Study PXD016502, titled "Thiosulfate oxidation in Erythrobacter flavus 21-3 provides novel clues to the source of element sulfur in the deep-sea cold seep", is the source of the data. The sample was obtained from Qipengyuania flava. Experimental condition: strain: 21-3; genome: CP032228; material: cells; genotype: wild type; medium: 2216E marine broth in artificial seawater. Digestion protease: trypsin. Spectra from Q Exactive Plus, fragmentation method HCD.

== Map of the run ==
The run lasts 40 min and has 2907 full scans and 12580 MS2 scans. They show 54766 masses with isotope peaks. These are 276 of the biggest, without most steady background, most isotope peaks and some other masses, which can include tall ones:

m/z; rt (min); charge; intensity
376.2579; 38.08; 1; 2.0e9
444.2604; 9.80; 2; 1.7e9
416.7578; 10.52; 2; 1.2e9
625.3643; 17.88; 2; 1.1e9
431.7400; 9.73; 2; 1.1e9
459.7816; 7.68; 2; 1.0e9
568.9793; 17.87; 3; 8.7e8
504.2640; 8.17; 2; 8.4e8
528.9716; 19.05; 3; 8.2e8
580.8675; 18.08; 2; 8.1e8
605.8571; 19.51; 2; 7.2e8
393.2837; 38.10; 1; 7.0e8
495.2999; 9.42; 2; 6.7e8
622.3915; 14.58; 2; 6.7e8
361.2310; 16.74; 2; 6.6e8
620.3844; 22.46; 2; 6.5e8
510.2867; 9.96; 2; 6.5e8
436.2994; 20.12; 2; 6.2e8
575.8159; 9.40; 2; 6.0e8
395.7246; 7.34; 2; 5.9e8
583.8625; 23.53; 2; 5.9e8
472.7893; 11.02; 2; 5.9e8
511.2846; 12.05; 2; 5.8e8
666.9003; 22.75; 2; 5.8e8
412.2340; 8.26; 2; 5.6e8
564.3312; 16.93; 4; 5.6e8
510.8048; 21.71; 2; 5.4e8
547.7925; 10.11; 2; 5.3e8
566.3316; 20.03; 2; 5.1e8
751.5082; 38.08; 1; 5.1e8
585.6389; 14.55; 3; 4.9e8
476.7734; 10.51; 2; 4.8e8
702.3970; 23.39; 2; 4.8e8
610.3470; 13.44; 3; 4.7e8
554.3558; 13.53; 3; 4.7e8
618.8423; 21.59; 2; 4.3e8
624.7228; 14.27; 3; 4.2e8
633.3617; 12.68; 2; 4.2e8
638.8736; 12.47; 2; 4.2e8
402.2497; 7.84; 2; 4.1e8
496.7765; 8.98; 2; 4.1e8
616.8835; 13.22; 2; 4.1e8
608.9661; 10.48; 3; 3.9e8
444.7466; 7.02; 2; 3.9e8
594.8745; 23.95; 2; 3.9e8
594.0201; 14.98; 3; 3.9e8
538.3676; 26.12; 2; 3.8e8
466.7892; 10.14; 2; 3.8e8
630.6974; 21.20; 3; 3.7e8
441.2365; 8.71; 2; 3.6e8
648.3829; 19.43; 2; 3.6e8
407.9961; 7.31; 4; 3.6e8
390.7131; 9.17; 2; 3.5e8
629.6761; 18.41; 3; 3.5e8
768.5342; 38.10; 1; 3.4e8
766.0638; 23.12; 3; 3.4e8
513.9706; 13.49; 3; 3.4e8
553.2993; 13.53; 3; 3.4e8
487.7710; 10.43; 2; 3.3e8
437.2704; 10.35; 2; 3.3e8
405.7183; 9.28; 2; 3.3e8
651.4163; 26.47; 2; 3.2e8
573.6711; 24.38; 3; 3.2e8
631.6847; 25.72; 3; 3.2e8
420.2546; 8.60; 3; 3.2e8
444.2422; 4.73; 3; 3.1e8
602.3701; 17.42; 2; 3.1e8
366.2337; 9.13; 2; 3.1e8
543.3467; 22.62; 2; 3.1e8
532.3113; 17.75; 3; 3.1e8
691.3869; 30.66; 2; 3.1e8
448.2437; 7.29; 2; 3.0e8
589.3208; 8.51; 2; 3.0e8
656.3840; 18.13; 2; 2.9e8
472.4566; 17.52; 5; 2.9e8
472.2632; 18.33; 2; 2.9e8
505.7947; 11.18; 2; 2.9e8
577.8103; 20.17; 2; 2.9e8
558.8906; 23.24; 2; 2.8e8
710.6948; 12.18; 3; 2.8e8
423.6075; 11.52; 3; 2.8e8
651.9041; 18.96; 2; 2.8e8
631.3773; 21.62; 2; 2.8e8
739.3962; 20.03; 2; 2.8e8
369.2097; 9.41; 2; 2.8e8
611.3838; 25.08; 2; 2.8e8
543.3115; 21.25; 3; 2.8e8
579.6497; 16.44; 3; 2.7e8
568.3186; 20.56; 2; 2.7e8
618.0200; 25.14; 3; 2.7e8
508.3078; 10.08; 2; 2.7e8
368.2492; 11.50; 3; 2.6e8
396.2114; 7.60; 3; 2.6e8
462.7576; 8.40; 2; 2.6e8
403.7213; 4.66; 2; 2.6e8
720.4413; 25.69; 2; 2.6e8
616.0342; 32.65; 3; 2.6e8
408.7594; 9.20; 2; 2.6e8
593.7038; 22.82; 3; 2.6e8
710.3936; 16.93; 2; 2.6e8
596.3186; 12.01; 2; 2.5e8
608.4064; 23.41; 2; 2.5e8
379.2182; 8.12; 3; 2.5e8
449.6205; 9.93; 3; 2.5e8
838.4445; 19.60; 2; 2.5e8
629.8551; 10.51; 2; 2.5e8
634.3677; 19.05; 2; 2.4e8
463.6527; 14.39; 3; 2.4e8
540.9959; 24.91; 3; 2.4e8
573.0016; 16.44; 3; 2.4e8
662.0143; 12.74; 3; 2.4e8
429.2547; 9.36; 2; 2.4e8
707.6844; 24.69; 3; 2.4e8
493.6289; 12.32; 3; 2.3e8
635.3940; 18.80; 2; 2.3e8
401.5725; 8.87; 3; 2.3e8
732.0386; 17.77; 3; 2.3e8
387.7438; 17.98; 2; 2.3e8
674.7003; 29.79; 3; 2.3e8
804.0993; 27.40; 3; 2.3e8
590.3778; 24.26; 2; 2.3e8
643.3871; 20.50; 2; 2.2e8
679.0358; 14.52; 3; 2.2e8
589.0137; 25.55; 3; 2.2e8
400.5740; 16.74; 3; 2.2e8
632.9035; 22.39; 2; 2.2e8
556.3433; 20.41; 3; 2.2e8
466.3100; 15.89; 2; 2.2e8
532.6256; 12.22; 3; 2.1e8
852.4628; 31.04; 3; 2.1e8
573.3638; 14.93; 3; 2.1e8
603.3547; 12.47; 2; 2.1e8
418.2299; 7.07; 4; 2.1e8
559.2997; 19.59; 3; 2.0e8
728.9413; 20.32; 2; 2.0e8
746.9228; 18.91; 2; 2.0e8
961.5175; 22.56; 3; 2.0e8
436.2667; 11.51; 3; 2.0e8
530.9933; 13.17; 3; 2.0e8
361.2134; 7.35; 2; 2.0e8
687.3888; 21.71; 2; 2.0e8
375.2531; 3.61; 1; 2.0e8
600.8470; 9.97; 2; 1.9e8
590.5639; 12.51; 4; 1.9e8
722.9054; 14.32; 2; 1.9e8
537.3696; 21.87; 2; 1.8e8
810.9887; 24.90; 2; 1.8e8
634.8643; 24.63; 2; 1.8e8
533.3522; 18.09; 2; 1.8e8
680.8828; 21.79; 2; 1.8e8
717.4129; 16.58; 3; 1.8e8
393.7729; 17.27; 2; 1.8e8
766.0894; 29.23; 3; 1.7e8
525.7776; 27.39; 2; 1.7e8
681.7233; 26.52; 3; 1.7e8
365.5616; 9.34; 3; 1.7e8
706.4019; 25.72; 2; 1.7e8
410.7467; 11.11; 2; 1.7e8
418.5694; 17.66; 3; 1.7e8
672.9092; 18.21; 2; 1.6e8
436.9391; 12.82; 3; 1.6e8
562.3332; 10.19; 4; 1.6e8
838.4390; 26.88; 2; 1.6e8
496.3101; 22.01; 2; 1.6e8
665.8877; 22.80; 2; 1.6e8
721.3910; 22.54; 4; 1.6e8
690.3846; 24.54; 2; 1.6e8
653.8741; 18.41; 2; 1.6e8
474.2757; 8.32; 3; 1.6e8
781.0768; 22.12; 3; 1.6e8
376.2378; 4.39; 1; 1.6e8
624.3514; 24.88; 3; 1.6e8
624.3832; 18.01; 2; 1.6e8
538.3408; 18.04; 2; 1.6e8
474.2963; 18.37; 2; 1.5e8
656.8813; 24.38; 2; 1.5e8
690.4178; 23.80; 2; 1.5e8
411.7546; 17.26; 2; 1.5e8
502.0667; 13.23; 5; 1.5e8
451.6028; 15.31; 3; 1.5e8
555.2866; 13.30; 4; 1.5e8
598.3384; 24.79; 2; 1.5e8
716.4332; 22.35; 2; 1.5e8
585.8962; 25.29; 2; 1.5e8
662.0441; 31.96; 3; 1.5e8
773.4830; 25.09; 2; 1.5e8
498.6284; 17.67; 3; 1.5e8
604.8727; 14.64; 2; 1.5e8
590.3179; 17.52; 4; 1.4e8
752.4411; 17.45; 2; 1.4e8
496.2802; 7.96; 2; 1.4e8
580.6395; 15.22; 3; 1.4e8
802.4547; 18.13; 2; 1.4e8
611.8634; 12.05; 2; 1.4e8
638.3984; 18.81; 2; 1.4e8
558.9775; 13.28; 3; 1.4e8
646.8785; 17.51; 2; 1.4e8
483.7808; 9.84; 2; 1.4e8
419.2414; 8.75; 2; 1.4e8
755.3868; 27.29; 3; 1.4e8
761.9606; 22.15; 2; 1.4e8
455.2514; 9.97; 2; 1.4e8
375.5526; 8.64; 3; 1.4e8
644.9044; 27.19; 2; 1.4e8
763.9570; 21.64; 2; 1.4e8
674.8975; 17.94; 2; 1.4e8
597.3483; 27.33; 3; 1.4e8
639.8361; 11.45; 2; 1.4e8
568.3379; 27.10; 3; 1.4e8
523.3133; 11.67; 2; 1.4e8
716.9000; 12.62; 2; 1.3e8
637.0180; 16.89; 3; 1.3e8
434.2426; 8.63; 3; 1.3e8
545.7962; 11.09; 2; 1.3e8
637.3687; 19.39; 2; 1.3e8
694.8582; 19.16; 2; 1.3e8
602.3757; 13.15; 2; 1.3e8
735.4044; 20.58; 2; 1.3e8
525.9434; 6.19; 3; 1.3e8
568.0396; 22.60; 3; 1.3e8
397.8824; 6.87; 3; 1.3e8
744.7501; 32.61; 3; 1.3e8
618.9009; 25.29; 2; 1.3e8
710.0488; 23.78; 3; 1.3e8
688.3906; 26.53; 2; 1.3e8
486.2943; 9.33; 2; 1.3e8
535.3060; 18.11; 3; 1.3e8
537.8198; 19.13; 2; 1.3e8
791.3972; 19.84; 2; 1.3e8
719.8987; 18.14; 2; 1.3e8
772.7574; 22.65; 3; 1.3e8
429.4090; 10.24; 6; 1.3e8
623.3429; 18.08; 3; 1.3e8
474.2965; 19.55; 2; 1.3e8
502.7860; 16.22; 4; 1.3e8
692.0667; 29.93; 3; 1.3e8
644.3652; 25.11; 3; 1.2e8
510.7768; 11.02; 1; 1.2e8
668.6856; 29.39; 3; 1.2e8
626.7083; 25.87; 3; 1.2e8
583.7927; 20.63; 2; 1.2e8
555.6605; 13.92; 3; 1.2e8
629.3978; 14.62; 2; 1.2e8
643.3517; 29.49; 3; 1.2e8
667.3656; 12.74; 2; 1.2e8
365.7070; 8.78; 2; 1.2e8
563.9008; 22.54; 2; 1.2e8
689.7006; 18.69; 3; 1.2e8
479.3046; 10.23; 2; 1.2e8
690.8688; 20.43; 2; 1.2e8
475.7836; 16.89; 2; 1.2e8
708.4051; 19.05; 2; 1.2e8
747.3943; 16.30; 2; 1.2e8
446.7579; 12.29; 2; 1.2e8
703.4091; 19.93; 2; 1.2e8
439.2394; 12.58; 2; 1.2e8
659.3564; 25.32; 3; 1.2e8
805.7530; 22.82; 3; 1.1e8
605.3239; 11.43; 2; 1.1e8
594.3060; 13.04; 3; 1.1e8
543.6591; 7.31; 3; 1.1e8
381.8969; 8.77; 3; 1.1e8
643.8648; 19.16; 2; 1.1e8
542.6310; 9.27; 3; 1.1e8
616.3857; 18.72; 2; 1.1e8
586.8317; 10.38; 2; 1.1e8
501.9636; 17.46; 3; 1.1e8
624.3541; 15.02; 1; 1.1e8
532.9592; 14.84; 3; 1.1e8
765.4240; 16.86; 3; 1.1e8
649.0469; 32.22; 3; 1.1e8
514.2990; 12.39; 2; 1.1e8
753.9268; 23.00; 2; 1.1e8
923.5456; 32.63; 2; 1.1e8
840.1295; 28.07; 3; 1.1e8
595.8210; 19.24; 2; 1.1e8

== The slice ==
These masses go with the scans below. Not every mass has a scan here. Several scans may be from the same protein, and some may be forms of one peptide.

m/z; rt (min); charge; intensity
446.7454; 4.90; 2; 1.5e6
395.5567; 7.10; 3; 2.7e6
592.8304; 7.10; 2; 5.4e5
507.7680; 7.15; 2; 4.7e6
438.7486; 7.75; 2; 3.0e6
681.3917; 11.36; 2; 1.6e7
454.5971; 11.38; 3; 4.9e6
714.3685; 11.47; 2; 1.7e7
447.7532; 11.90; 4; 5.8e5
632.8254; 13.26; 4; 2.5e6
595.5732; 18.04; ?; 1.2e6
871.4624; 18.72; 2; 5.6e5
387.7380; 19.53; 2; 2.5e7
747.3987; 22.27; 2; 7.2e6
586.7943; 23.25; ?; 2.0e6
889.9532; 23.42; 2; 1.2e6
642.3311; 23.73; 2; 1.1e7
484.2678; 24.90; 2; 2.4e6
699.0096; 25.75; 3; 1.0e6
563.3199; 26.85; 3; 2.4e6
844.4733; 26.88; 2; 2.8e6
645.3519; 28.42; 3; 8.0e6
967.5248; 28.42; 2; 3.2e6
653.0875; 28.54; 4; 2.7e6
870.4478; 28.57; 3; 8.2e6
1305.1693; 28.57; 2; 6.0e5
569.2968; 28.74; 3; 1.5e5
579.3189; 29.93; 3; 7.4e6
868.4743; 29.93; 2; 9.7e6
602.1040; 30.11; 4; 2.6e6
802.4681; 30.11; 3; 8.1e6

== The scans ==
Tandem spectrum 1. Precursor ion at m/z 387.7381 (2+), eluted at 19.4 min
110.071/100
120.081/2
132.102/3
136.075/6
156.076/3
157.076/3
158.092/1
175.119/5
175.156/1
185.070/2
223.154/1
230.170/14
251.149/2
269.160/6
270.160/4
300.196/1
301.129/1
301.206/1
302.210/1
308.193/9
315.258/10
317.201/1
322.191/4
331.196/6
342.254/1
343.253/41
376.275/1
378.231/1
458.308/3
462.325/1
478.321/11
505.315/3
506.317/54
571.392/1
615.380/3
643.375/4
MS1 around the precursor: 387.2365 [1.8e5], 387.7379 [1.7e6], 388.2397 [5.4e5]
Best candidate: unknown

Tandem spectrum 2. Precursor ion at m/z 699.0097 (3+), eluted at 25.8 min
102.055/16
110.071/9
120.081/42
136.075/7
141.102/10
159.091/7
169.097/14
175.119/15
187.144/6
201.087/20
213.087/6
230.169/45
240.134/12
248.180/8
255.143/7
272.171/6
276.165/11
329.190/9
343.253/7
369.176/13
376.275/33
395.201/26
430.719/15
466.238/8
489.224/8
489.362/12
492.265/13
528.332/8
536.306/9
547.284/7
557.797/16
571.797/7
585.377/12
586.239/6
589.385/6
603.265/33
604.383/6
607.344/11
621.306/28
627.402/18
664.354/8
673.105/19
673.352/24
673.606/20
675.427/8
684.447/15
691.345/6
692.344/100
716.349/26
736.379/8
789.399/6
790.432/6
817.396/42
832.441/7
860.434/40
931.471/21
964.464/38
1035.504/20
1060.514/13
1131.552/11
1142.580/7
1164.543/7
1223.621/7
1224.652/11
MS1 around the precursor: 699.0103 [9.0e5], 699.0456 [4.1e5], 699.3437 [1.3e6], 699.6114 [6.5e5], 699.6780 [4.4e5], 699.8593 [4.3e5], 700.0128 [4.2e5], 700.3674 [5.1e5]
Best candidate: (tmt)-FDEAPAAEAFTLNC(cam)GPR
P(correct): 99%
Could also be: -
From: Fungal lipase-like domain-containing protein (EKJ_22170, A0A3T1CKA5, Qipengyuania flava)
Annotated peaks: 102.055 = E immonium; 120.081 = F immonium; 141.102 = internal AP-CO; 169.097 = internal AP; 175.119 = y1; 201.087 = internal EA; 230.169 = tag ion; 240.134 = internal APA; 255.143 = y2-NH3; 272.171 = y2; 329.190 = y3; 369.176 = internal EAPA; 489.224 = y4; 492.265 = b2; 586.239 = y5-NH3; 603.265 = y5; 621.306 = b3; 692.344 = b4; 716.349 = y6; 789.399 = b5; 817.396 = y7; 832.441 = a6; 860.434 = b6; 931.471 = b7; 964.464 = y8; 1035.504 = y9; 1060.514 = b8; 1131.552 = b9; 1164.543 = y10

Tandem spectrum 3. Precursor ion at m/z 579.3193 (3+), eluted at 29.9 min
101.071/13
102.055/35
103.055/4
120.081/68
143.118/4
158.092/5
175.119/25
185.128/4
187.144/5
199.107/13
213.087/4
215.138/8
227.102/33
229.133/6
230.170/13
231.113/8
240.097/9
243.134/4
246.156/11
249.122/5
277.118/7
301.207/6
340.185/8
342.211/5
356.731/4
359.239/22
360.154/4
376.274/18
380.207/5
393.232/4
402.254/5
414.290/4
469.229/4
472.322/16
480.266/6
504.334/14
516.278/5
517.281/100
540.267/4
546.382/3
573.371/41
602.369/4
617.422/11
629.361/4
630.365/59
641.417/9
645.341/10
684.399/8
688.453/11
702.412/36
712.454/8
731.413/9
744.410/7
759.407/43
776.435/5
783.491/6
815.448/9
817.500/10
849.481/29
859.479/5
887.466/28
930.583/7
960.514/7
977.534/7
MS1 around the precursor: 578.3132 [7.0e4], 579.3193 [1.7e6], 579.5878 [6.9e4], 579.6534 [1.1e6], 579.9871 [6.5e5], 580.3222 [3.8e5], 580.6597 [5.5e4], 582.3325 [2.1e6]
Best candidate: (tmt)-ATDLEQFETILAR
P(correct): 99%
Could also be: -
From: Penicillin amidase (EKJ_10290, A0A3T1CGS6, Qipengyuania flava)
Annotated peaks: 101.071 = Q immonium; 102.055 = E immonium; 120.081 = F immonium; 158.092 = y1-NH3; 175.119 = y1; 185.128 = internal LA; 187.144 = internal TI-CO; 215.138 = internal TI; 230.170 = tag ion; 243.134 = internal LE; 246.156 = y2; 249.122 = internal FE-CO; 277.118 = internal FE; 301.207 = b1; 342.211 = y3-NH3; 359.239 = y3; 402.254 = b2; 472.322 = y4; 480.266 = y8-H2O++; 517.281 = b3; 573.371 = y5; 602.369 = a4; 630.365 = b4; 684.399 = y6-H2O; 702.412 = y6; 731.413 = a5; 759.407 = b5; 849.481 = y7; 887.466 = b6; 960.514 = y8-NH3; 977.534 = y8

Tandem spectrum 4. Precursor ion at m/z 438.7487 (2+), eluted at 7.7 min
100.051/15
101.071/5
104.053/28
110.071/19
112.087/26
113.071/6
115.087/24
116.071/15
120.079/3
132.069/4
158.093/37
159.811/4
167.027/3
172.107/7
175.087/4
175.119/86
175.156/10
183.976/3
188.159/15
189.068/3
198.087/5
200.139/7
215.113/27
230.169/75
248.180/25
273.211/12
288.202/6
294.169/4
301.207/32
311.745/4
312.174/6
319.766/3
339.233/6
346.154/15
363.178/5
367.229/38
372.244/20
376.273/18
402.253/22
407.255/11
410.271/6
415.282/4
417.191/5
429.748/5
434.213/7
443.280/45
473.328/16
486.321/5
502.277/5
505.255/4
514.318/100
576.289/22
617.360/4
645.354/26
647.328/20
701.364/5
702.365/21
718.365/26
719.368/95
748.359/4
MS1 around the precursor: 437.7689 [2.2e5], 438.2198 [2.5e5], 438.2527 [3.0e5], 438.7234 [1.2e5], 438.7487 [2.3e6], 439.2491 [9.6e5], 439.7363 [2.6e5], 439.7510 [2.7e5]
Best candidate: (tmt)-AAAAMGR
P(correct): 99%
Could also be: -
From: RND transporter (EKJ_24910, A0A3T1CKW4, Qipengyuania flava)
Annotated peaks: 104.053 = M immonium; 112.087 = R-NH3 immonium; 158.093 = y1-NH3; 175.119 = y1; 189.068 = internal MG; 215.113 = y2-NH3; 230.169 = tag ion; 273.211 = a1; 301.207 = b1; 346.154 = y3-NH3; 363.178 = y3; 372.244 = b2; 415.282 = a3; 417.191 = y4-NH3; 429.748 = p-H2O++; 434.213 = y4; 443.280 = b3; 486.321 = a4; 505.255 = y5; 514.318 = b4; 576.289 = y6; 617.360 = a5; 645.354 = b5

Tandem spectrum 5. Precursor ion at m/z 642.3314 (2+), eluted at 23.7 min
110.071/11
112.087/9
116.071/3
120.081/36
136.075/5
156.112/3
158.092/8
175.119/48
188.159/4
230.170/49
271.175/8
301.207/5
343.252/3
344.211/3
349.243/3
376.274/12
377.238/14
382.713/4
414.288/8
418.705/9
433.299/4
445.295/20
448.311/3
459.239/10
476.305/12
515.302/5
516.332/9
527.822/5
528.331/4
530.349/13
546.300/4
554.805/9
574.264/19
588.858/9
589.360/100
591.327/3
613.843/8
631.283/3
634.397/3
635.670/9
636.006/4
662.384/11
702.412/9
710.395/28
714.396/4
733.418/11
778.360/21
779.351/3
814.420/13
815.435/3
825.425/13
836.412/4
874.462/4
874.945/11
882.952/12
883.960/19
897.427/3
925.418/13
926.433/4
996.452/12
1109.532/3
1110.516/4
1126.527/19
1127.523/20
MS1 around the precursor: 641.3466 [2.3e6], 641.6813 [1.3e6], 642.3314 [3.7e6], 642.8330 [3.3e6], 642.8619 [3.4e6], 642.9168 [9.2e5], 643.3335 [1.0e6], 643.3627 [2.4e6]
Best candidate: (tmt)-NDDGFFAIR
P(correct): 99%
Could also be: -
From: Penicillin amidase (EKJ_10290, A0A3T1CGS6, Qipengyuania flava)
Annotated peaks: 112.087 = R-NH3 immonium; 120.081 = F immonium; 158.092 = y1-NH3; 175.119 = y1; 230.170 = tag ion; 271.175 = y2-NH3; 344.211 = b1; 459.239 = b2; 574.264 = b3; 631.283 = b4; 710.395 = y6; 778.360 = b5; 825.425 = y7; 897.427 = a6; 925.418 = b6; 996.452 = b7; 1109.532 = b8

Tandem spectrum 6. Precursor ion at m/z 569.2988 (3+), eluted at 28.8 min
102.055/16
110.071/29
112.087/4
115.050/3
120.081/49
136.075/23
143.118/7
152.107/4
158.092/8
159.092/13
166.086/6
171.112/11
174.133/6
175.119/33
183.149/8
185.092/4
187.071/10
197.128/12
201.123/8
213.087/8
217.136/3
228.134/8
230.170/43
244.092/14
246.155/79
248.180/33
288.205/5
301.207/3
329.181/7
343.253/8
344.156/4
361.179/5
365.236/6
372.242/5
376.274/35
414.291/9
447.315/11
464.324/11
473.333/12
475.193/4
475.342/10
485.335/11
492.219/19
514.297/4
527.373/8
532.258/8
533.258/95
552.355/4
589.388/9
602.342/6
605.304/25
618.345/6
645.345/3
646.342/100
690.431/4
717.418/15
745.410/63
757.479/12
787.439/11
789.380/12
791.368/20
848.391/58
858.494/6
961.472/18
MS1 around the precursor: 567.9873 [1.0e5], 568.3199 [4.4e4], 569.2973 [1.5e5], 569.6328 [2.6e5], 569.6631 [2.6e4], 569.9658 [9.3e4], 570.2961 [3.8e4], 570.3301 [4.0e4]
Best candidate: (tmt)-MGDLVLGGEIMDAR
P(correct): 99%
Could also be: -
From: Alginate export family protein (D0Y83_01355, A0A5P6NA78, Qipengyuania flava)
Annotated peaks: 102.055 = E immonium; 112.087 = R-NH3 immonium; 115.050 = internal GG; 143.118 = internal LG-CO; 158.092 = y1-NH3; 171.112 = internal LG; 175.119 = y1; 187.071 = internal GE; 228.134 = internal LGG; 230.170 = tag ion; 244.092 = internal GGE; 246.155 = y2; 344.156 = y3-NH3; 361.179 = y3; 475.193 = y4-NH3; 492.219 = y4; 533.258 = b3; 605.304 = y5; 618.345 = a4; 646.342 = b4; 717.418 = a5; 745.410 = b5; 791.368 = y7; 848.391 = y8; 858.494 = b6; 961.472 = y9

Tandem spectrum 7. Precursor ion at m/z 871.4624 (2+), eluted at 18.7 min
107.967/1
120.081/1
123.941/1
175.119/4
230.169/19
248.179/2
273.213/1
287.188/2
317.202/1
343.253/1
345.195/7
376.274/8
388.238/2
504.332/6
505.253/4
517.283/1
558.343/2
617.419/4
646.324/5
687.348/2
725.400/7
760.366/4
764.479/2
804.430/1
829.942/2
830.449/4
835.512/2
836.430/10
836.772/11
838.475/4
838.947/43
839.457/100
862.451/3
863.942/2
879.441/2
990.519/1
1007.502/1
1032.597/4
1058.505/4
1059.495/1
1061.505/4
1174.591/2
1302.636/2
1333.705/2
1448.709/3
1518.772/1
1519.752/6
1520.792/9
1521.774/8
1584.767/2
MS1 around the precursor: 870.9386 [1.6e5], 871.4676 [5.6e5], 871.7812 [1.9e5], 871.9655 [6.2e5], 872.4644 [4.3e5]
Best candidate: (tmt)-DATEGGM(ox)AFLQK(tmt)
P(correct): 90%
Could also be: -
From: Enoyl-CoA hydratase (EKJ_14840, A0A3T1CI32, Qipengyuania flava)
Annotated peaks: 120.081 = F immonium; 230.169 = tag ion; 317.202 = a1; 345.195 = b1; 376.274 = y1; 388.238 = a2; 504.332 = y2; 517.283 = b3; 617.419 = y3; 646.324 = b4; 760.366 = b6; 764.479 = y4; 835.512 = y5; 839.457 = p-CH4SO++; 862.451 = p-H2O++; 1032.597 = y8-CH4SO; 1061.505 = b9-CH4SO; 1174.591 = b10-CH4SO

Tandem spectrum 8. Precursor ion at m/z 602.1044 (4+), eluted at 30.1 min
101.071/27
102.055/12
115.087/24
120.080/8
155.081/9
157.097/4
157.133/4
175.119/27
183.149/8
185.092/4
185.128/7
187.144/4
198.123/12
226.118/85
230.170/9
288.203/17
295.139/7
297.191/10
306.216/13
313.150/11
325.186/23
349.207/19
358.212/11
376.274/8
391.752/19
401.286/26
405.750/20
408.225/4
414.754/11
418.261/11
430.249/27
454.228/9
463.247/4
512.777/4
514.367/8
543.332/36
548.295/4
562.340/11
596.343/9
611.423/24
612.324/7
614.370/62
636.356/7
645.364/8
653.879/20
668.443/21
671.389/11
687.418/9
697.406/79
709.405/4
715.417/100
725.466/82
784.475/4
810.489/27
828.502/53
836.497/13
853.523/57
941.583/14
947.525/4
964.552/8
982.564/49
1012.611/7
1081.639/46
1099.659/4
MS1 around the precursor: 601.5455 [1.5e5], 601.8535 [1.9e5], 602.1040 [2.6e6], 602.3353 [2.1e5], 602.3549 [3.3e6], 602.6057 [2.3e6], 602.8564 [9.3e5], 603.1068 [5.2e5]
Best candidate: (tmt)-AELATILASPQVEQGGPIILR
P(correct): 99%
Could also be: -
From: OmpA-like domain-containing protein (EKJ_02700, A0A3T1CER2, Qipengyuania flava)
Annotated peaks: 101.071 = Q immonium; 102.055 = E immonium; 155.081 = internal GP; 157.097 = internal SP-CO; 157.133 = internal LA-CO; 175.119 = y1; 185.092 = internal SP; 185.128 = internal LA; 198.123 = internal PQ-CO; 226.118 = internal PQ; 230.170 = tag ion; 288.203 = y2; 295.139 = internal SPQ-H2O; 306.216 = y5++; 313.150 = internal SPQ; 325.186 = internal PQV; 401.286 = y3; 430.249 = b2; 454.228 = internal PQVE; 514.367 = y4; 543.332 = b3; 596.343 = y11-H2O++; 611.423 = y5; 614.370 = b4; 645.364 = y12-NH3++; 653.879 = y12++; 668.443 = y6; 715.417 = b5; 725.466 = y7; 810.489 = b6-H2O; 828.502 = b6; 836.497 = y8-NH3; 853.523 = y8; 941.583 = b7; 964.552 = y9-H2O; 982.564 = y9; 1012.611 = b8; 1081.639 = y10; 1099.659 = b9

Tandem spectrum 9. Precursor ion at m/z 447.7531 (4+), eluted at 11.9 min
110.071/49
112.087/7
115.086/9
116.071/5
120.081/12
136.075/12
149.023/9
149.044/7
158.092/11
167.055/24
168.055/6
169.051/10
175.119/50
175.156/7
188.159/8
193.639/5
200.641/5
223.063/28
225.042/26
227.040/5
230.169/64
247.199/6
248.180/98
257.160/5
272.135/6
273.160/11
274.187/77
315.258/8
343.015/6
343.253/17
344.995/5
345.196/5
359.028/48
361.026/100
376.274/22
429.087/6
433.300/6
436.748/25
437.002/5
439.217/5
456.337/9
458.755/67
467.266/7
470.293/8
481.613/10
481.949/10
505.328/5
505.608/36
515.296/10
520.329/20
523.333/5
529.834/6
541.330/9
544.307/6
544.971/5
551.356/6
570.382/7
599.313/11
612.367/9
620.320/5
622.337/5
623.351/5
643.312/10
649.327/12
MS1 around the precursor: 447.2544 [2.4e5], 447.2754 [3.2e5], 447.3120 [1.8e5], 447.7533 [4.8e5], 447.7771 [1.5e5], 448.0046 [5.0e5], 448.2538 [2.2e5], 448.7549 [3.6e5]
Best candidate: (tmt)-RTAAATDLVDRDVR
P(correct): 99%
Could also be: -
From: Alginate export family protein (D0Y83_01355, A0A5P6NA78, Qipengyuania flava)
Annotated peaks: 112.087 = R-NH3 immonium; 158.092 = y1-NH3; 175.119 = y1; 193.639 = b1++; 230.169 = tag ion; 257.160 = y2-NH3; 273.160 = y4++; 274.187 = y2; 436.748 = y7++; 458.755 = b7++; 467.266 = b11+++; 470.293 = b2-NH3; 505.608 = b12+++; 515.296 = b8++; 541.330 = b3-NH3; 612.367 = b4-NH3; 643.312 = y5-NH3

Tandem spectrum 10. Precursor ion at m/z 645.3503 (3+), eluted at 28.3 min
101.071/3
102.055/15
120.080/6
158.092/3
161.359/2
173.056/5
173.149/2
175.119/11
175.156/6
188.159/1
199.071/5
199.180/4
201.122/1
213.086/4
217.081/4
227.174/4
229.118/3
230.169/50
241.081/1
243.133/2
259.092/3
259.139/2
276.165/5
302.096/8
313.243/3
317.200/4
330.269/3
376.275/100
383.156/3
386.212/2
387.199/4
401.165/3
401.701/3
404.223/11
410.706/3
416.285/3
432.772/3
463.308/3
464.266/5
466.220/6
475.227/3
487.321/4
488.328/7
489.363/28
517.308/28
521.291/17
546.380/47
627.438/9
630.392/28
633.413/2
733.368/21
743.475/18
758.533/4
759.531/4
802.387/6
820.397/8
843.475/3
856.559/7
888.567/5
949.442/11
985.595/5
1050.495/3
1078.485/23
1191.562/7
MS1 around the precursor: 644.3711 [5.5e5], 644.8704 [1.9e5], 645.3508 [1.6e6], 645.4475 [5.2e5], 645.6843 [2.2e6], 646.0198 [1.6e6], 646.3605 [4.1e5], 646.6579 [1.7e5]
Best candidate: (tmt)-SFGPDSEELLLLQTR
P(correct): 99%
Could also be: -
From: Alginate export family protein (D0Y83_01355, A0A5P6NA78, Qipengyuania flava)
Annotated peaks: 101.071 = Q immonium; 102.055 = E immonium; 120.080 = F immonium; 158.092 = y1-NH3; 175.119 = y1; 230.169 = tag ion; 259.139 = y2-NH3; 276.165 = y2; 317.200 = b1; 386.212 = y3-H2O; 387.199 = y3-NH3; 404.223 = y3; 464.266 = b2; 517.308 = y4; 521.291 = b3; 630.392 = y5; 733.368 = b5; 743.475 = y6; 802.387 = b6-H2O; 820.397 = b6; 856.559 = y7; 949.442 = b7; 985.595 = y8; 1050.495 = a8; 1078.485 = b8; 1191.562 = b9

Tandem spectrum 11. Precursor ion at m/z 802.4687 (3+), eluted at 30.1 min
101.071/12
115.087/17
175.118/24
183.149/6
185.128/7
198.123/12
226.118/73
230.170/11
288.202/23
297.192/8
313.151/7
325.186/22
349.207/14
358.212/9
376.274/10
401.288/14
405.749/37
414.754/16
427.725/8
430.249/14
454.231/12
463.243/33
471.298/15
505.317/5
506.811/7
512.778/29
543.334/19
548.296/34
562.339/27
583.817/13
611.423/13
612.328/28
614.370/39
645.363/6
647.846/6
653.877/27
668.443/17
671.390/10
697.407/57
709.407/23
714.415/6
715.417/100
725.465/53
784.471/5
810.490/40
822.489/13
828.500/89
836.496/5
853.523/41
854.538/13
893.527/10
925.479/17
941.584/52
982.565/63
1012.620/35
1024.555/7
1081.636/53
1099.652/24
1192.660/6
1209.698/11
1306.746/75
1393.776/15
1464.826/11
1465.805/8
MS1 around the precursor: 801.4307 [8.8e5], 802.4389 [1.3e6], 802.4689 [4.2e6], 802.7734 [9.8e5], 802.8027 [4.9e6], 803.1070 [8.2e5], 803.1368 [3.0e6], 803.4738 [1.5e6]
Same neutral mass as scan 8, in a different charge state and at about the same time. Shared peaks include that scan's y3, y5, y6, y7, y8, y9, y10 and y12++.
Best candidate: (tmt)-AELATILASPQVEQGGPIILR
P(correct): 99%
Could also be: -
From: OmpA-like domain-containing protein (EKJ_02700, A0A3T1CER2, Qipengyuania flava)
Annotated peaks: 101.071 = Q immonium; 175.118 = y1; 185.128 = internal LA; 198.123 = internal PQ-CO; 226.118 = internal PQ; 230.170 = tag ion; 288.202 = y2; 313.151 = internal SPQ; 325.186 = internal PQV; 401.288 = y3; 430.249 = b2; 454.231 = internal PQVE; 543.334 = b3; 611.423 = y5; 614.370 = b4; 645.363 = y12-NH3++; 653.877 = y12++; 668.443 = y6; 715.417 = b5; 725.465 = y7; 810.490 = b6-H2O; 828.500 = b6; 836.496 = y8-NH3; 853.523 = y8; 941.584 = b7; 982.565 = y9; 1012.620 = b8; 1081.636 = y10; 1099.652 = b9; 1192.660 = y11-NH3; 1209.698 = y11; 1306.746 = y12; 1393.776 = y13; 1464.826 = y14

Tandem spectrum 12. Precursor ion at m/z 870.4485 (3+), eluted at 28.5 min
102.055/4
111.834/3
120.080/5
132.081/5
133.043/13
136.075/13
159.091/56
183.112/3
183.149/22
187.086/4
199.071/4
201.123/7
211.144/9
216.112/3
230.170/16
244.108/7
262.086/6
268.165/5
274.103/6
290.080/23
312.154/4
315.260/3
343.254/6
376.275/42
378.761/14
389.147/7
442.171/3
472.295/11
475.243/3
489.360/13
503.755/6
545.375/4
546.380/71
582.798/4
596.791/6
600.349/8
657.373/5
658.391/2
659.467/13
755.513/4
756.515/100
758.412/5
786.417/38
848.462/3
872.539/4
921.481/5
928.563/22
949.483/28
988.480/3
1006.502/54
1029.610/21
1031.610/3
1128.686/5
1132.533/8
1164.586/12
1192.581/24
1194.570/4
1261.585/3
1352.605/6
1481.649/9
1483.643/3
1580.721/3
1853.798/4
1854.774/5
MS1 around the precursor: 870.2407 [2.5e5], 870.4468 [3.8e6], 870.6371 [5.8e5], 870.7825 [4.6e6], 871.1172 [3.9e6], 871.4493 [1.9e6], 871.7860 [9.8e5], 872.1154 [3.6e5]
Best candidate: (tmt)-IEQGEYGWC(cam)EVTGDPIGLK(tmt)
P(correct): 99%
Could also be: -
From: RNA polymerase-binding transcription factor DksA (dksA, A0A222ERJ1, Qipengyuania flava)
Annotated peaks: 102.055 = E immonium; 133.043 = C(cam) immonium; 136.075 = Y immonium; 159.091 = W immonium; 183.112 = internal VT-H2O; 183.149 = internal PI-CO; 201.123 = internal VT; 211.144 = internal PI; 216.112 = internal GW-CO; 230.170 = tag ion; 244.108 = internal GW; 262.086 = internal C(cam)E-CO; 268.165 = internal PIG; 274.103 = internal TGD; 290.080 = internal C(cam)E; 315.260 = a1; 343.254 = b1; 376.275 = y1; 378.761 = y5++; 389.147 = internal C(cam)EV; 472.295 = b2; 489.360 = y2; 546.380 = y3; 600.349 = b3; 657.373 = b4; 659.467 = y4; 756.515 = y5; 786.417 = b5; 921.481 = a6; 928.563 = y7; 949.483 = b6; 988.480 = b7-H2O; 1006.502 = b7; 1029.610 = y8; 1128.686 = y9; 1164.586 = a8; 1192.581 = b8; 1352.605 = b9; 1481.649 = b10; 1580.721 = b11; 1853.798 = b14

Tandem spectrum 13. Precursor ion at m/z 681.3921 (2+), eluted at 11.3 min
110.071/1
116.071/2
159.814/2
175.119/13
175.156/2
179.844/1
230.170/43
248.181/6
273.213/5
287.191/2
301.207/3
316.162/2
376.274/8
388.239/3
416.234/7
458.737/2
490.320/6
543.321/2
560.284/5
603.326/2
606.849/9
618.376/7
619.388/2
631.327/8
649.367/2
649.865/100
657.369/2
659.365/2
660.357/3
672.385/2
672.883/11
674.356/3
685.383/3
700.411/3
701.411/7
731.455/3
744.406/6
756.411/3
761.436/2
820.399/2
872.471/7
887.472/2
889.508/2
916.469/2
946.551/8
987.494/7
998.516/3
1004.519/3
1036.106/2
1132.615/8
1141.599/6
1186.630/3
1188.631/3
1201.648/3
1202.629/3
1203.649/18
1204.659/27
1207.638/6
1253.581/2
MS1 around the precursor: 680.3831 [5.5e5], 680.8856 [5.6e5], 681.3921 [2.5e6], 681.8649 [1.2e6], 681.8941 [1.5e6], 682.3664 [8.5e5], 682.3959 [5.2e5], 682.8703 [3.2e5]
Best candidate: (tmt)-GEGSALQNK(tmt)
P(correct): 99%
Could also be: -
From: Enoyl-CoA hydratase (EKJ_14840, A0A3T1CI32, Qipengyuania flava)
Annotated peaks: 230.170 = tag ion; 287.191 = b1; 376.274 = y1; 388.239 = a2; 416.234 = b2; 490.320 = y2; 560.284 = b4; 603.326 = a5; 618.376 = y3; 631.327 = b5; 672.385 = p-H2O++; 672.883 = p-NH3++; 731.455 = y4; 744.406 = b6; 872.471 = b7; 946.551 = y7

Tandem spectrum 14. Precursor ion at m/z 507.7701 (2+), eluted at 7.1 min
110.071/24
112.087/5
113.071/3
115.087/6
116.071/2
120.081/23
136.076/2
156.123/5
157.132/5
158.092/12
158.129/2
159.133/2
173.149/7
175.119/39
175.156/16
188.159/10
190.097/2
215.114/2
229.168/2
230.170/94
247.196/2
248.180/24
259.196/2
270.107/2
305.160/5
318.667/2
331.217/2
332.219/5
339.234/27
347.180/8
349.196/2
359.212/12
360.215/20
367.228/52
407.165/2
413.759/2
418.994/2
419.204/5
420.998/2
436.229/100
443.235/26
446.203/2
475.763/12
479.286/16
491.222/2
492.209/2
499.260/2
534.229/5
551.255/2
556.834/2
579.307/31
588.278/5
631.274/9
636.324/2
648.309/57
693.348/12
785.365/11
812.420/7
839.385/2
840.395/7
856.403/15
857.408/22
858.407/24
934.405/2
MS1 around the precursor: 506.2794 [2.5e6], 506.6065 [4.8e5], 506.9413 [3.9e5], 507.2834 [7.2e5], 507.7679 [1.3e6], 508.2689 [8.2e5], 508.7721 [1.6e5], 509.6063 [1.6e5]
Best candidate: (tmt)-HPDGGFR
P(correct): 99%
Could also be: -
From: Lipoprotein (D0Y83_11670, A0A5P6NCS5, Qipengyuania flava)
Annotated peaks: 110.071 = H immonium; 112.087 = R-NH3 immonium; 120.081 = F immonium; 158.092 = y1-NH3; 175.119 = y1; 230.170 = tag ion; 270.107 = internal PDG; 305.160 = y2-NH3; 318.667 = b4++; 339.234 = a1; 347.180 = b5++; 367.228 = b1; 419.204 = y4-NH3; 436.229 = y4; 499.260 = p-NH3++; 534.229 = y5-NH3; 551.255 = y5; 579.307 = b3; 636.324 = b4; 648.309 = y6; 693.348 = b5

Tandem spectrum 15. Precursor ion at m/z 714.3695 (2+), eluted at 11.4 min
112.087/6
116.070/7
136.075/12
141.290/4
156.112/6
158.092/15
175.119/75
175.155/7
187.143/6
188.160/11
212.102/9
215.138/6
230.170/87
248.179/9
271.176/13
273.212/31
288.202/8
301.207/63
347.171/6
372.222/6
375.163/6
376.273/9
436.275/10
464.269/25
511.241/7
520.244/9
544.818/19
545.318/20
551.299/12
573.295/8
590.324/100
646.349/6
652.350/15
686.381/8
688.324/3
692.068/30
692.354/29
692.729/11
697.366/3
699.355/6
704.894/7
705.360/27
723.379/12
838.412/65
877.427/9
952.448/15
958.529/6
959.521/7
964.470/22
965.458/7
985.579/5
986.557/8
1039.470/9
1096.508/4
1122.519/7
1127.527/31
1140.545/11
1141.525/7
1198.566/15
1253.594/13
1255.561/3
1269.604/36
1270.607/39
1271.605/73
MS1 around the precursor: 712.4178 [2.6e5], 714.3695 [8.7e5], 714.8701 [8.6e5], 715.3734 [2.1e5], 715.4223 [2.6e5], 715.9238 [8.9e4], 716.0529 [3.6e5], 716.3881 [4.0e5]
Best candidate: (tmt)-AYSTADNSTLR
P(correct): 99%
Could also be: -
From: Alginate export family protein (D0Y83_01355, A0A5P6NA78, Qipengyuania flava)
Annotated peaks: 112.087 = R-NH3 immonium; 136.075 = Y immonium; 158.092 = y1-NH3; 175.119 = y1; 187.143 = internal TL-CO; 215.138 = internal TL; 230.170 = tag ion; 271.176 = y2-NH3; 273.212 = a1; 288.202 = y2; 301.207 = b1; 372.222 = y3-NH3; 436.275 = a2; 464.269 = b2; 551.299 = b3; 573.295 = y5-NH3; 590.324 = y5; 652.350 = b4; 688.324 = y6-NH3; 705.360 = y6; 723.379 = b5; 838.412 = b6; 877.427 = y8; 952.448 = b7; 964.470 = y9; 1039.470 = b8; 1122.519 = b9-H2O; 1127.527 = y10; 1140.545 = b9

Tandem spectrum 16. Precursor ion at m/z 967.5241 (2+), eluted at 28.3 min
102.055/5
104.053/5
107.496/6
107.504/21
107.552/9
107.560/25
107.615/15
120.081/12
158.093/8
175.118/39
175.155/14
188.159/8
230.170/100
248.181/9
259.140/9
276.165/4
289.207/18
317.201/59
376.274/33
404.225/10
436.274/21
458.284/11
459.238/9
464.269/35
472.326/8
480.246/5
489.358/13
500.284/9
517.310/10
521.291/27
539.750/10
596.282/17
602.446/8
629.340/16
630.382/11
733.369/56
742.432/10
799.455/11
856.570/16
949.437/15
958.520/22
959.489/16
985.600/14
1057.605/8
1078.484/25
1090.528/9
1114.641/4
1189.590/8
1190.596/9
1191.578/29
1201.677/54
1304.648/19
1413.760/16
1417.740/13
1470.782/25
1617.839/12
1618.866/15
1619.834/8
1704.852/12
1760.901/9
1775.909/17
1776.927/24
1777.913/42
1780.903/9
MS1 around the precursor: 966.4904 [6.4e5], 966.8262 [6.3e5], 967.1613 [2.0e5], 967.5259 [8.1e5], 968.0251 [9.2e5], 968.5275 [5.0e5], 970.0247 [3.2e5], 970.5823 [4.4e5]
Same neutral mass as scan 10, in a different charge state and at about the same time. Recurring here: that scan's b9, y1, y2, y3, y4, y5, y7 and y8.
Best candidate: (tmt)-SFGPDSEELLLLQTR
P(correct): 99%
Could also be: -
From: Alginate export family protein (D0Y83_01355, A0A5P6NA78, Qipengyuania flava)
Annotated peaks: 102.055 = E immonium; 120.081 = F immonium; 158.093 = y1-NH3; 175.118 = y1; 230.170 = tag ion; 259.140 = y2-NH3; 276.165 = y2; 289.207 = a1; 317.201 = b1; 404.225 = y3; 436.274 = a2; 464.269 = b2; 500.284 = y4-NH3; 517.310 = y4; 521.291 = b3; 630.382 = y5; 733.369 = b5; 856.570 = y7; 949.437 = b7; 958.520 = p-H2O++; 985.600 = y8; 1078.484 = b8; 1114.641 = y9; 1191.578 = b9; 1201.677 = y10; 1304.648 = b10; 1413.760 = y12; 1417.740 = b11; 1470.782 = y13; 1617.839 = y14

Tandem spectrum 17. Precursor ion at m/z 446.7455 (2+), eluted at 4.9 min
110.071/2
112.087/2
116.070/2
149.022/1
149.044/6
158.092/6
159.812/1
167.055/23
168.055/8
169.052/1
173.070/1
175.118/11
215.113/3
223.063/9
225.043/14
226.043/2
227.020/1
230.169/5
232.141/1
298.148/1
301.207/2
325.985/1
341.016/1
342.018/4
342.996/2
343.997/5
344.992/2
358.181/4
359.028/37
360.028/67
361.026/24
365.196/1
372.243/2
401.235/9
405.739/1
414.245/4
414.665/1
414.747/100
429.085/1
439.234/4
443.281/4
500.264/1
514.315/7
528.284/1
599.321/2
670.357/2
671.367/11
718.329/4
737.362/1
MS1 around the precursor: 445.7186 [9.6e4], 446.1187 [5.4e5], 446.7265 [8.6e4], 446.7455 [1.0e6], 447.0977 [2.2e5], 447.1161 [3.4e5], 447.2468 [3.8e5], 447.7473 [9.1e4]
Relative to scan 4, the neutral mass is about 15.99 Da heavier. Shared peaks include scan 4's b1, b2, b3, b4 and y1.
Best candidate: (tmt)-AAAAM(ox)GR
P(correct): 90%
Could also be: -
From: RND transporter (EKJ_24910, A0A3T1CKW4, Qipengyuania flava)
Annotated peaks: 112.087 = R-NH3 immonium; 158.092 = y1-NH3; 175.118 = y1; 215.113 = y2-NH3; 230.169 = tag ion; 232.141 = y2; 301.207 = b1; 372.243 = b2; 414.747 = p-CH4SO++; 443.281 = b3; 514.315 = b4; 528.284 = y6-CH4SO

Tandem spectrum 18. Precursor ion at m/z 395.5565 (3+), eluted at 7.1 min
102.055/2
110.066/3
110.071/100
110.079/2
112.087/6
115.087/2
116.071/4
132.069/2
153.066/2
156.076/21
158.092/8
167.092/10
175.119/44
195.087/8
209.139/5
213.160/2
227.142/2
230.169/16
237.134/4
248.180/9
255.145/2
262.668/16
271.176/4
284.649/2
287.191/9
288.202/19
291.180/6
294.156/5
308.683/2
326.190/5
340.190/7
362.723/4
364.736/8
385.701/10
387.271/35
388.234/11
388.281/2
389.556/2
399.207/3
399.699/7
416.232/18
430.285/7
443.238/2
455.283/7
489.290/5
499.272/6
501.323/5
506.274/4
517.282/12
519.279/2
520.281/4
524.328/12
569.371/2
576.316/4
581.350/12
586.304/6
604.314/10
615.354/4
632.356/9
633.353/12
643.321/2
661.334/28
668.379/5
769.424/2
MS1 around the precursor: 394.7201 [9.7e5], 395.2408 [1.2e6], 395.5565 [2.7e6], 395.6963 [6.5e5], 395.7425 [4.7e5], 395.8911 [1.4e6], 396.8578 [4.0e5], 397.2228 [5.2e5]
Best candidate: (tmt)-GETSGHVLR
P(correct): 99%
Could also be: -
From: Histidine biosynthesis bifunctional protein HisIE (D0Y83_10560, A0A5P6NFE4, Qipengyuania flava)
Annotated peaks: 102.055 = E immonium; 110.071 = H immonium; 112.087 = R-NH3 immonium; 158.092 = y1-NH3; 167.092 = internal GH-CO; 175.119 = y1; 195.087 = internal GH; 209.139 = internal HV-CO; 213.160 = internal VL; 230.169 = tag ion; 237.134 = internal HV; 262.668 = y4++; 271.176 = y2-NH3; 287.191 = b1; 288.202 = y2; 291.180 = y5++; 294.156 = internal GHV; 387.271 = y3; 388.234 = a2; 389.556 = p-H2O+++; 399.699 = b6++; 416.232 = b2; 489.290 = a3; 499.272 = b3-H2O; 517.282 = b3; 524.328 = y4; 576.316 = a4; 581.350 = y5; 586.304 = b4-H2O; 604.314 = b4; 643.321 = b5-H2O; 661.334 = b5; 668.379 = y6; 769.424 = y7

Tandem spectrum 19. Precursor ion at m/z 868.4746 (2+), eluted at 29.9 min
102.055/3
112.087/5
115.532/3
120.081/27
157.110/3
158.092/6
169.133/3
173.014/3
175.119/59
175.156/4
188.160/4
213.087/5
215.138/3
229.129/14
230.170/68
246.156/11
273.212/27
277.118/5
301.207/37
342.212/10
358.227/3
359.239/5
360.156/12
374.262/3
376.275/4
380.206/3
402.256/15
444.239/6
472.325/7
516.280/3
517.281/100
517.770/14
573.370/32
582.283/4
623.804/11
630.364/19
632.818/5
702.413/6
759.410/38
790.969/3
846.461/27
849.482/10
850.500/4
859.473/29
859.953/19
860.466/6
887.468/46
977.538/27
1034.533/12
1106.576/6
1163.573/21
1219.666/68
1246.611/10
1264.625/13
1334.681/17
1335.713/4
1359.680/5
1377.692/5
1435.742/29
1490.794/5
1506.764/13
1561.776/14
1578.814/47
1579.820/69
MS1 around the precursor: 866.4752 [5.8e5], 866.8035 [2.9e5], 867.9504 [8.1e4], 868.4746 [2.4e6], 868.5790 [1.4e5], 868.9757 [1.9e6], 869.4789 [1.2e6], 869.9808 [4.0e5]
The same neutral mass as scan 3, in a different charge state and at about the same time. The peaks in common include scan 3's y1, y2, y3, y4, y5, y6, y7 and y8.
Best candidate: (tmt)-ATDLEQFETILAR
P(correct): 99%
Could also be: -
From: Penicillin amidase (EKJ_10290, A0A3T1CGS6, Qipengyuania flava)
Annotated peaks: 102.055 = E immonium; 112.087 = R-NH3 immonium; 120.081 = F immonium; 157.110 = y1-H2O; 158.092 = y1-NH3; 175.119 = y1; 215.138 = internal TI; 229.129 = y2-NH3; 230.170 = tag ion; 246.156 = y2; 273.212 = a1; 277.118 = internal FE; 301.207 = b1; 342.212 = y3-NH3; 359.239 = y3; 374.262 = a2; 402.256 = b2; 472.325 = y4; 517.281 = b3; 573.370 = y5; 630.364 = b4; 702.413 = y6; 759.410 = b5; 849.482 = y7; 859.473 = p-H2O++; 859.953 = p-NH3++; 887.468 = b6; 977.538 = y8; 1034.533 = b7; 1106.576 = y9; 1163.573 = b8; 1219.666 = y10; 1246.611 = b9-H2O; 1264.625 = b9; 1334.681 = y11; 1435.742 = y12; 1490.794 = b11

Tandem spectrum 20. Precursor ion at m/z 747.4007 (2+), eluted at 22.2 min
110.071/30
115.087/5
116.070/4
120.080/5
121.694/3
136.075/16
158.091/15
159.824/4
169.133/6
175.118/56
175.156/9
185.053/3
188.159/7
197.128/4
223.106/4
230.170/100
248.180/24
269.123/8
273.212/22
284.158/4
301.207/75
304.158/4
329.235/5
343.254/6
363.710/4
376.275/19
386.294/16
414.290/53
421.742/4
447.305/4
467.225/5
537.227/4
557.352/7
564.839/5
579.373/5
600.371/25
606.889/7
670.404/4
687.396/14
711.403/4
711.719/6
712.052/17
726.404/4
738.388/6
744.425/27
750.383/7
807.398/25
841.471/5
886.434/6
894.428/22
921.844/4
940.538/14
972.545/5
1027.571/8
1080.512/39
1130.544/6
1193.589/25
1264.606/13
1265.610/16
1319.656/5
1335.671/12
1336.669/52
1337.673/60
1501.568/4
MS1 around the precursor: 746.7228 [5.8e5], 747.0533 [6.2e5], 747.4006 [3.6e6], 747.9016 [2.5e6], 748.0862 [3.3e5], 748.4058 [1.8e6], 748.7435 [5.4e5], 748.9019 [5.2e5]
Best candidate: (tmt)-AIWSGPVSYER
P(correct): 99%
Could also be: -
From: Penicillin amidase (EKJ_10290, A0A3T1CGS6, Qipengyuania flava)
Annotated peaks: 136.075 = Y immonium; 158.091 = y1-NH3; 169.133 = internal PV-CO; 175.118 = y1; 197.128 = internal PV; 230.170 = tag ion; 273.212 = a1; 284.158 = internal PVS; 301.207 = b1; 304.158 = y2; 386.294 = a2; 414.290 = b2; 467.225 = y3; 537.227 = y4-NH3; 600.371 = b3; 687.396 = b4; 726.404 = b5-H2O; 738.388 = p-H2O++; 744.425 = b5; 750.383 = y6; 807.398 = y7; 841.471 = b6; 894.428 = y8; 940.538 = b7; 1027.571 = b8; 1080.512 = y9; 1193.589 = y10

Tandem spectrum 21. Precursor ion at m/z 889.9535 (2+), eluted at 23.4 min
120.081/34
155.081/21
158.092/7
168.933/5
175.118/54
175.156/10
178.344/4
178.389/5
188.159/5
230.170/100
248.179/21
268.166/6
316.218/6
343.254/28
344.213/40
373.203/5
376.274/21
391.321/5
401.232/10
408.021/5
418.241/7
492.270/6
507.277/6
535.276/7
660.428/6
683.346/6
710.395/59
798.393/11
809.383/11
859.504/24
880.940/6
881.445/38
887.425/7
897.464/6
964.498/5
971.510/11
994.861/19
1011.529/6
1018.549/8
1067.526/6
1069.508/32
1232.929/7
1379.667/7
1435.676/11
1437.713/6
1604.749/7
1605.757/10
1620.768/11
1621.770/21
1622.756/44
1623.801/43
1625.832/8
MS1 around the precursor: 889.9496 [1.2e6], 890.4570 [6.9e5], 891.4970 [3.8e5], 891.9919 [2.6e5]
Best candidate: (tmt)-NGPNGEVGDQFFLR
P(correct): 85%
Could also be: none of these 15%
From: Alginate export family protein (D0Y83_01355, A0A5P6NA78, Qipengyuania flava)
Annotated peaks: 120.081 = F immonium; 158.092 = y1-NH3; 175.118 = y1; 230.170 = tag ion; 316.218 = a1; 344.213 = b1; 401.232 = b2; 418.241 = y3-NH3; 710.395 = y5; 798.393 = b6; 880.940 = p-H2O++; 881.445 = p-NH3++; 897.464 = b7; 964.498 = y8-NH3; 1069.508 = b9; 1435.676 = y13

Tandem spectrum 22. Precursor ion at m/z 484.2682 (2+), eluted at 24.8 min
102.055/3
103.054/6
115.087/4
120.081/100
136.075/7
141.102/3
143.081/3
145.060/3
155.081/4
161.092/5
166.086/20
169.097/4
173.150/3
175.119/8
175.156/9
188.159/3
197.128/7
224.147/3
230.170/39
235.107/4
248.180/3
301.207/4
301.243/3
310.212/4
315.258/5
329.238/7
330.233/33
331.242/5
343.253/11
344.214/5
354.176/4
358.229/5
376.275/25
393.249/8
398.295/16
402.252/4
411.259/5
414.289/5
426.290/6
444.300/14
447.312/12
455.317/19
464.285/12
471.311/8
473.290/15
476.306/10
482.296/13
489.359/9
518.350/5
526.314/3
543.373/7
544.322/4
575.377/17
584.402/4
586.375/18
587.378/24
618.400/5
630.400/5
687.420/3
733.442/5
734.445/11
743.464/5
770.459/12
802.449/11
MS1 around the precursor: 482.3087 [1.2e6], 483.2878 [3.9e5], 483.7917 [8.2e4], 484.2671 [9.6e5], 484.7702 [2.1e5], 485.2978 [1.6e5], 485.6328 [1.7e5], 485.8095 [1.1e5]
Best candidate: (tmt)-LTVSGDF
P(correct): 99%
Could also be: -
From: TonB-dependent receptor plug domain-containing protein (D0Y83_06570, A0A5P6NF58, Qipengyuania flava)
Annotated peaks: 120.081 = F immonium; 166.086 = y1; 230.170 = tag ion; 315.258 = a1; 343.253 = b1; 426.290 = b2-H2O; 444.300 = b2; 543.373 = b3; 630.400 = b4; 687.420 = b5; 802.449 = b6

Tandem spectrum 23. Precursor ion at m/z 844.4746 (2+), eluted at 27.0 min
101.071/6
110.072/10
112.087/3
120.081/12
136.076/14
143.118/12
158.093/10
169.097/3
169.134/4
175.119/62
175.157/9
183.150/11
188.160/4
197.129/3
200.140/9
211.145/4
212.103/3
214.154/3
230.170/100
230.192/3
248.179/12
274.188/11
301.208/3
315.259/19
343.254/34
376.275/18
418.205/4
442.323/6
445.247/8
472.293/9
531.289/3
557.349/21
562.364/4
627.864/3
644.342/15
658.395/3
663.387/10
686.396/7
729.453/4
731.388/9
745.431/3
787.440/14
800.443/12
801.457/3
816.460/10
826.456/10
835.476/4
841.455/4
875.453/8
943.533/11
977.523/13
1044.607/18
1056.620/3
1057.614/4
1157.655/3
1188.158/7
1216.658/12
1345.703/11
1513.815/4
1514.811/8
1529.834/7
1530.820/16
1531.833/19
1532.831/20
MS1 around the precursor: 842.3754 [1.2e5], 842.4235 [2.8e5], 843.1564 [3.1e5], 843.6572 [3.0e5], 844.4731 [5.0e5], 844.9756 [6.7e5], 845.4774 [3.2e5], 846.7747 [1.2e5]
Best candidate: (tmt)-LEGDSIVLTIGADR
P(correct): 99%
Could also be: -
From: Lipoprotein (D0Y83_11670, A0A5P6NCS5, Qipengyuania flava)
Annotated peaks: 112.087 = R-NH3 immonium; 158.093 = y1-NH3; 175.119 = y1; 230.170 = tag ion; 315.259 = a1; 343.254 = b1; 418.205 = y4; 472.293 = b2; 531.289 = y5; 644.342 = b4; 731.388 = b5; 745.431 = y7; 826.456 = b6-H2O; 835.476 = p-H2O++; 943.533 = b7; 1044.607 = y10; 1056.620 = b8; 1057.614 = b8 isotope; 1157.655 = b9; 1216.658 = y12; 1345.703 = y13; 1513.815 = b13; 1514.811 = b13 isotope

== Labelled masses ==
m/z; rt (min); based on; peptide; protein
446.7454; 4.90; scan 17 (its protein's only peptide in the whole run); (tmt)-AAAAM(ox)GR; RND transporter (A0A3T1CKW4) (rests on one peptide)
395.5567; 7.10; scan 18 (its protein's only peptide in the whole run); (tmt)-GETSGHVLR; Histidine biosynthesis bifunctional protein HisIE (A0A5P6NFE4) (rests on one peptide)
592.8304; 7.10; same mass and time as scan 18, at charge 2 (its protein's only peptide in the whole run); (tmt)-GETSGHVLR; Histidine biosynthesis bifunctional protein HisIE (A0A5P6NFE4) (rests on one peptide)
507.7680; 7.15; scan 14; (tmt)-HPDGGFR; Lipoprotein (A0A5P6NCS5)
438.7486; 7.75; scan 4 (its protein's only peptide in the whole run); (tmt)-AAAAMGR; RND transporter (A0A3T1CKW4) (rests on one peptide)
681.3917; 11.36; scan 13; (tmt)-GEGSALQNK(tmt); Enoyl-CoA hydratase (A0A3T1CI32)
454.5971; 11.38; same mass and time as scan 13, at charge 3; (tmt)-GEGSALQNK(tmt); Enoyl-CoA hydratase (A0A3T1CI32)
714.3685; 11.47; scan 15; (tmt)-AYSTADNSTLR; Alginate export family protein (A0A5P6NA78)
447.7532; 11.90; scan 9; (tmt)-RTAAATDLVDRDVR; Alginate export family protein (A0A5P6NA78)
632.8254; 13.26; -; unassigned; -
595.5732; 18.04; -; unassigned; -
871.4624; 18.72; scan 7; (tmt)-DATEGGM(ox)AFLQK(tmt); Enoyl-CoA hydratase (A0A3T1CI32)
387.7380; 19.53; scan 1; unassigned; -
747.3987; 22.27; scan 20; (tmt)-AIWSGPVSYER; Penicillin amidase (A0A3T1CGS6)
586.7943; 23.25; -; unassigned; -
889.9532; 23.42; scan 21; (tmt)-NGPNGEVGDQFFLR; Alginate export family protein (A0A5P6NA78)
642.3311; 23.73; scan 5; (tmt)-NDDGFFAIR; Penicillin amidase (A0A3T1CGS6)
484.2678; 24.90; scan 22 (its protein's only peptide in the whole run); (tmt)-LTVSGDF; TonB-dependent receptor plug domain-containing protein (A0A5P6NF58) (rests on one peptide)
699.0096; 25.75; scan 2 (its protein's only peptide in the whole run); (tmt)-FDEAPAAEAFTLNC(cam)GPR; Fungal lipase-like domain-containing protein (A0A3T1CKA5) (rests on one peptide)
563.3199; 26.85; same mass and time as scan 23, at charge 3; (tmt)-LEGDSIVLTIGADR; Lipoprotein (A0A5P6NCS5)
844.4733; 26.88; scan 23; (tmt)-LEGDSIVLTIGADR; Lipoprotein (A0A5P6NCS5)
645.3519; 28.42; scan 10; (tmt)-SFGPDSEELLLLQTR; Alginate export family protein (A0A5P6NA78)
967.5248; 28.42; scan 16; (tmt)-SFGPDSEELLLLQTR; Alginate export family protein (A0A5P6NA78)
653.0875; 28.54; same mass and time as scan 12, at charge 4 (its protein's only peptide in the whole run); (tmt)-IEQGEYGWC(cam)EVTGDPIGLK(tmt); dksA (rests on one peptide)
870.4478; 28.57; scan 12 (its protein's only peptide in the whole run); (tmt)-IEQGEYGWC(cam)EVTGDPIGLK(tmt); dksA (rests on one peptide)
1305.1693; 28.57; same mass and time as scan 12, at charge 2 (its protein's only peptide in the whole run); (tmt)-IEQGEYGWC(cam)EVTGDPIGLK(tmt); dksA (rests on one peptide)
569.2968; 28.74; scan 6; (tmt)-MGDLVLGGEIMDAR; Alginate export family protein (A0A5P6NA78)
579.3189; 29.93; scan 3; (tmt)-ATDLEQFETILAR; Penicillin amidase (A0A3T1CGS6)
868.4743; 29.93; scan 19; (tmt)-ATDLEQFETILAR; Penicillin amidase (A0A3T1CGS6)
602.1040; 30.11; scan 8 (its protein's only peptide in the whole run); (tmt)-AELATILASPQVEQGGPIILR; OmpA-like domain-containing protein (A0A3T1CER2) (rests on one peptide)
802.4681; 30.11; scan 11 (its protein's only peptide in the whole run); (tmt)-AELATILASPQVEQGGPIILR; OmpA-like domain-containing protein (A0A3T1CER2) (rests on one peptide)

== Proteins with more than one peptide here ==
- Scans 3, 5, 19 and 20: 3 peptides of Penicillin amidase (EKJ_10290, A0A3T1CGS6, Qipengyuania flava). These scans cover residues 369-377, 396-408 and 453-463 of its 740 residues.
- Scans 6, 9, 10, 15, 16 and 21: 5 peptides of Alginate export family protein (D0Y83_01355, A0A5P6NA78, Qipengyuania flava). These scans cover residues 136-150, 157-181, 354-367 and 470-483 of its 530 residues.
- Scans 7 and 13: 2 peptides of Enoyl-CoA hydratase (EKJ_14840, A0A3T1CI32, Qipengyuania flava). These scans cover residues 68-76 and 242-253 of its 261 residues.
- Scans 14 and 23: 2 peptides of Lipoprotein (D0Y83_11670, A0A5P6NCS5, Qipengyuania flava). These scans cover residues 64-70 and 94-107 of its 116 residues.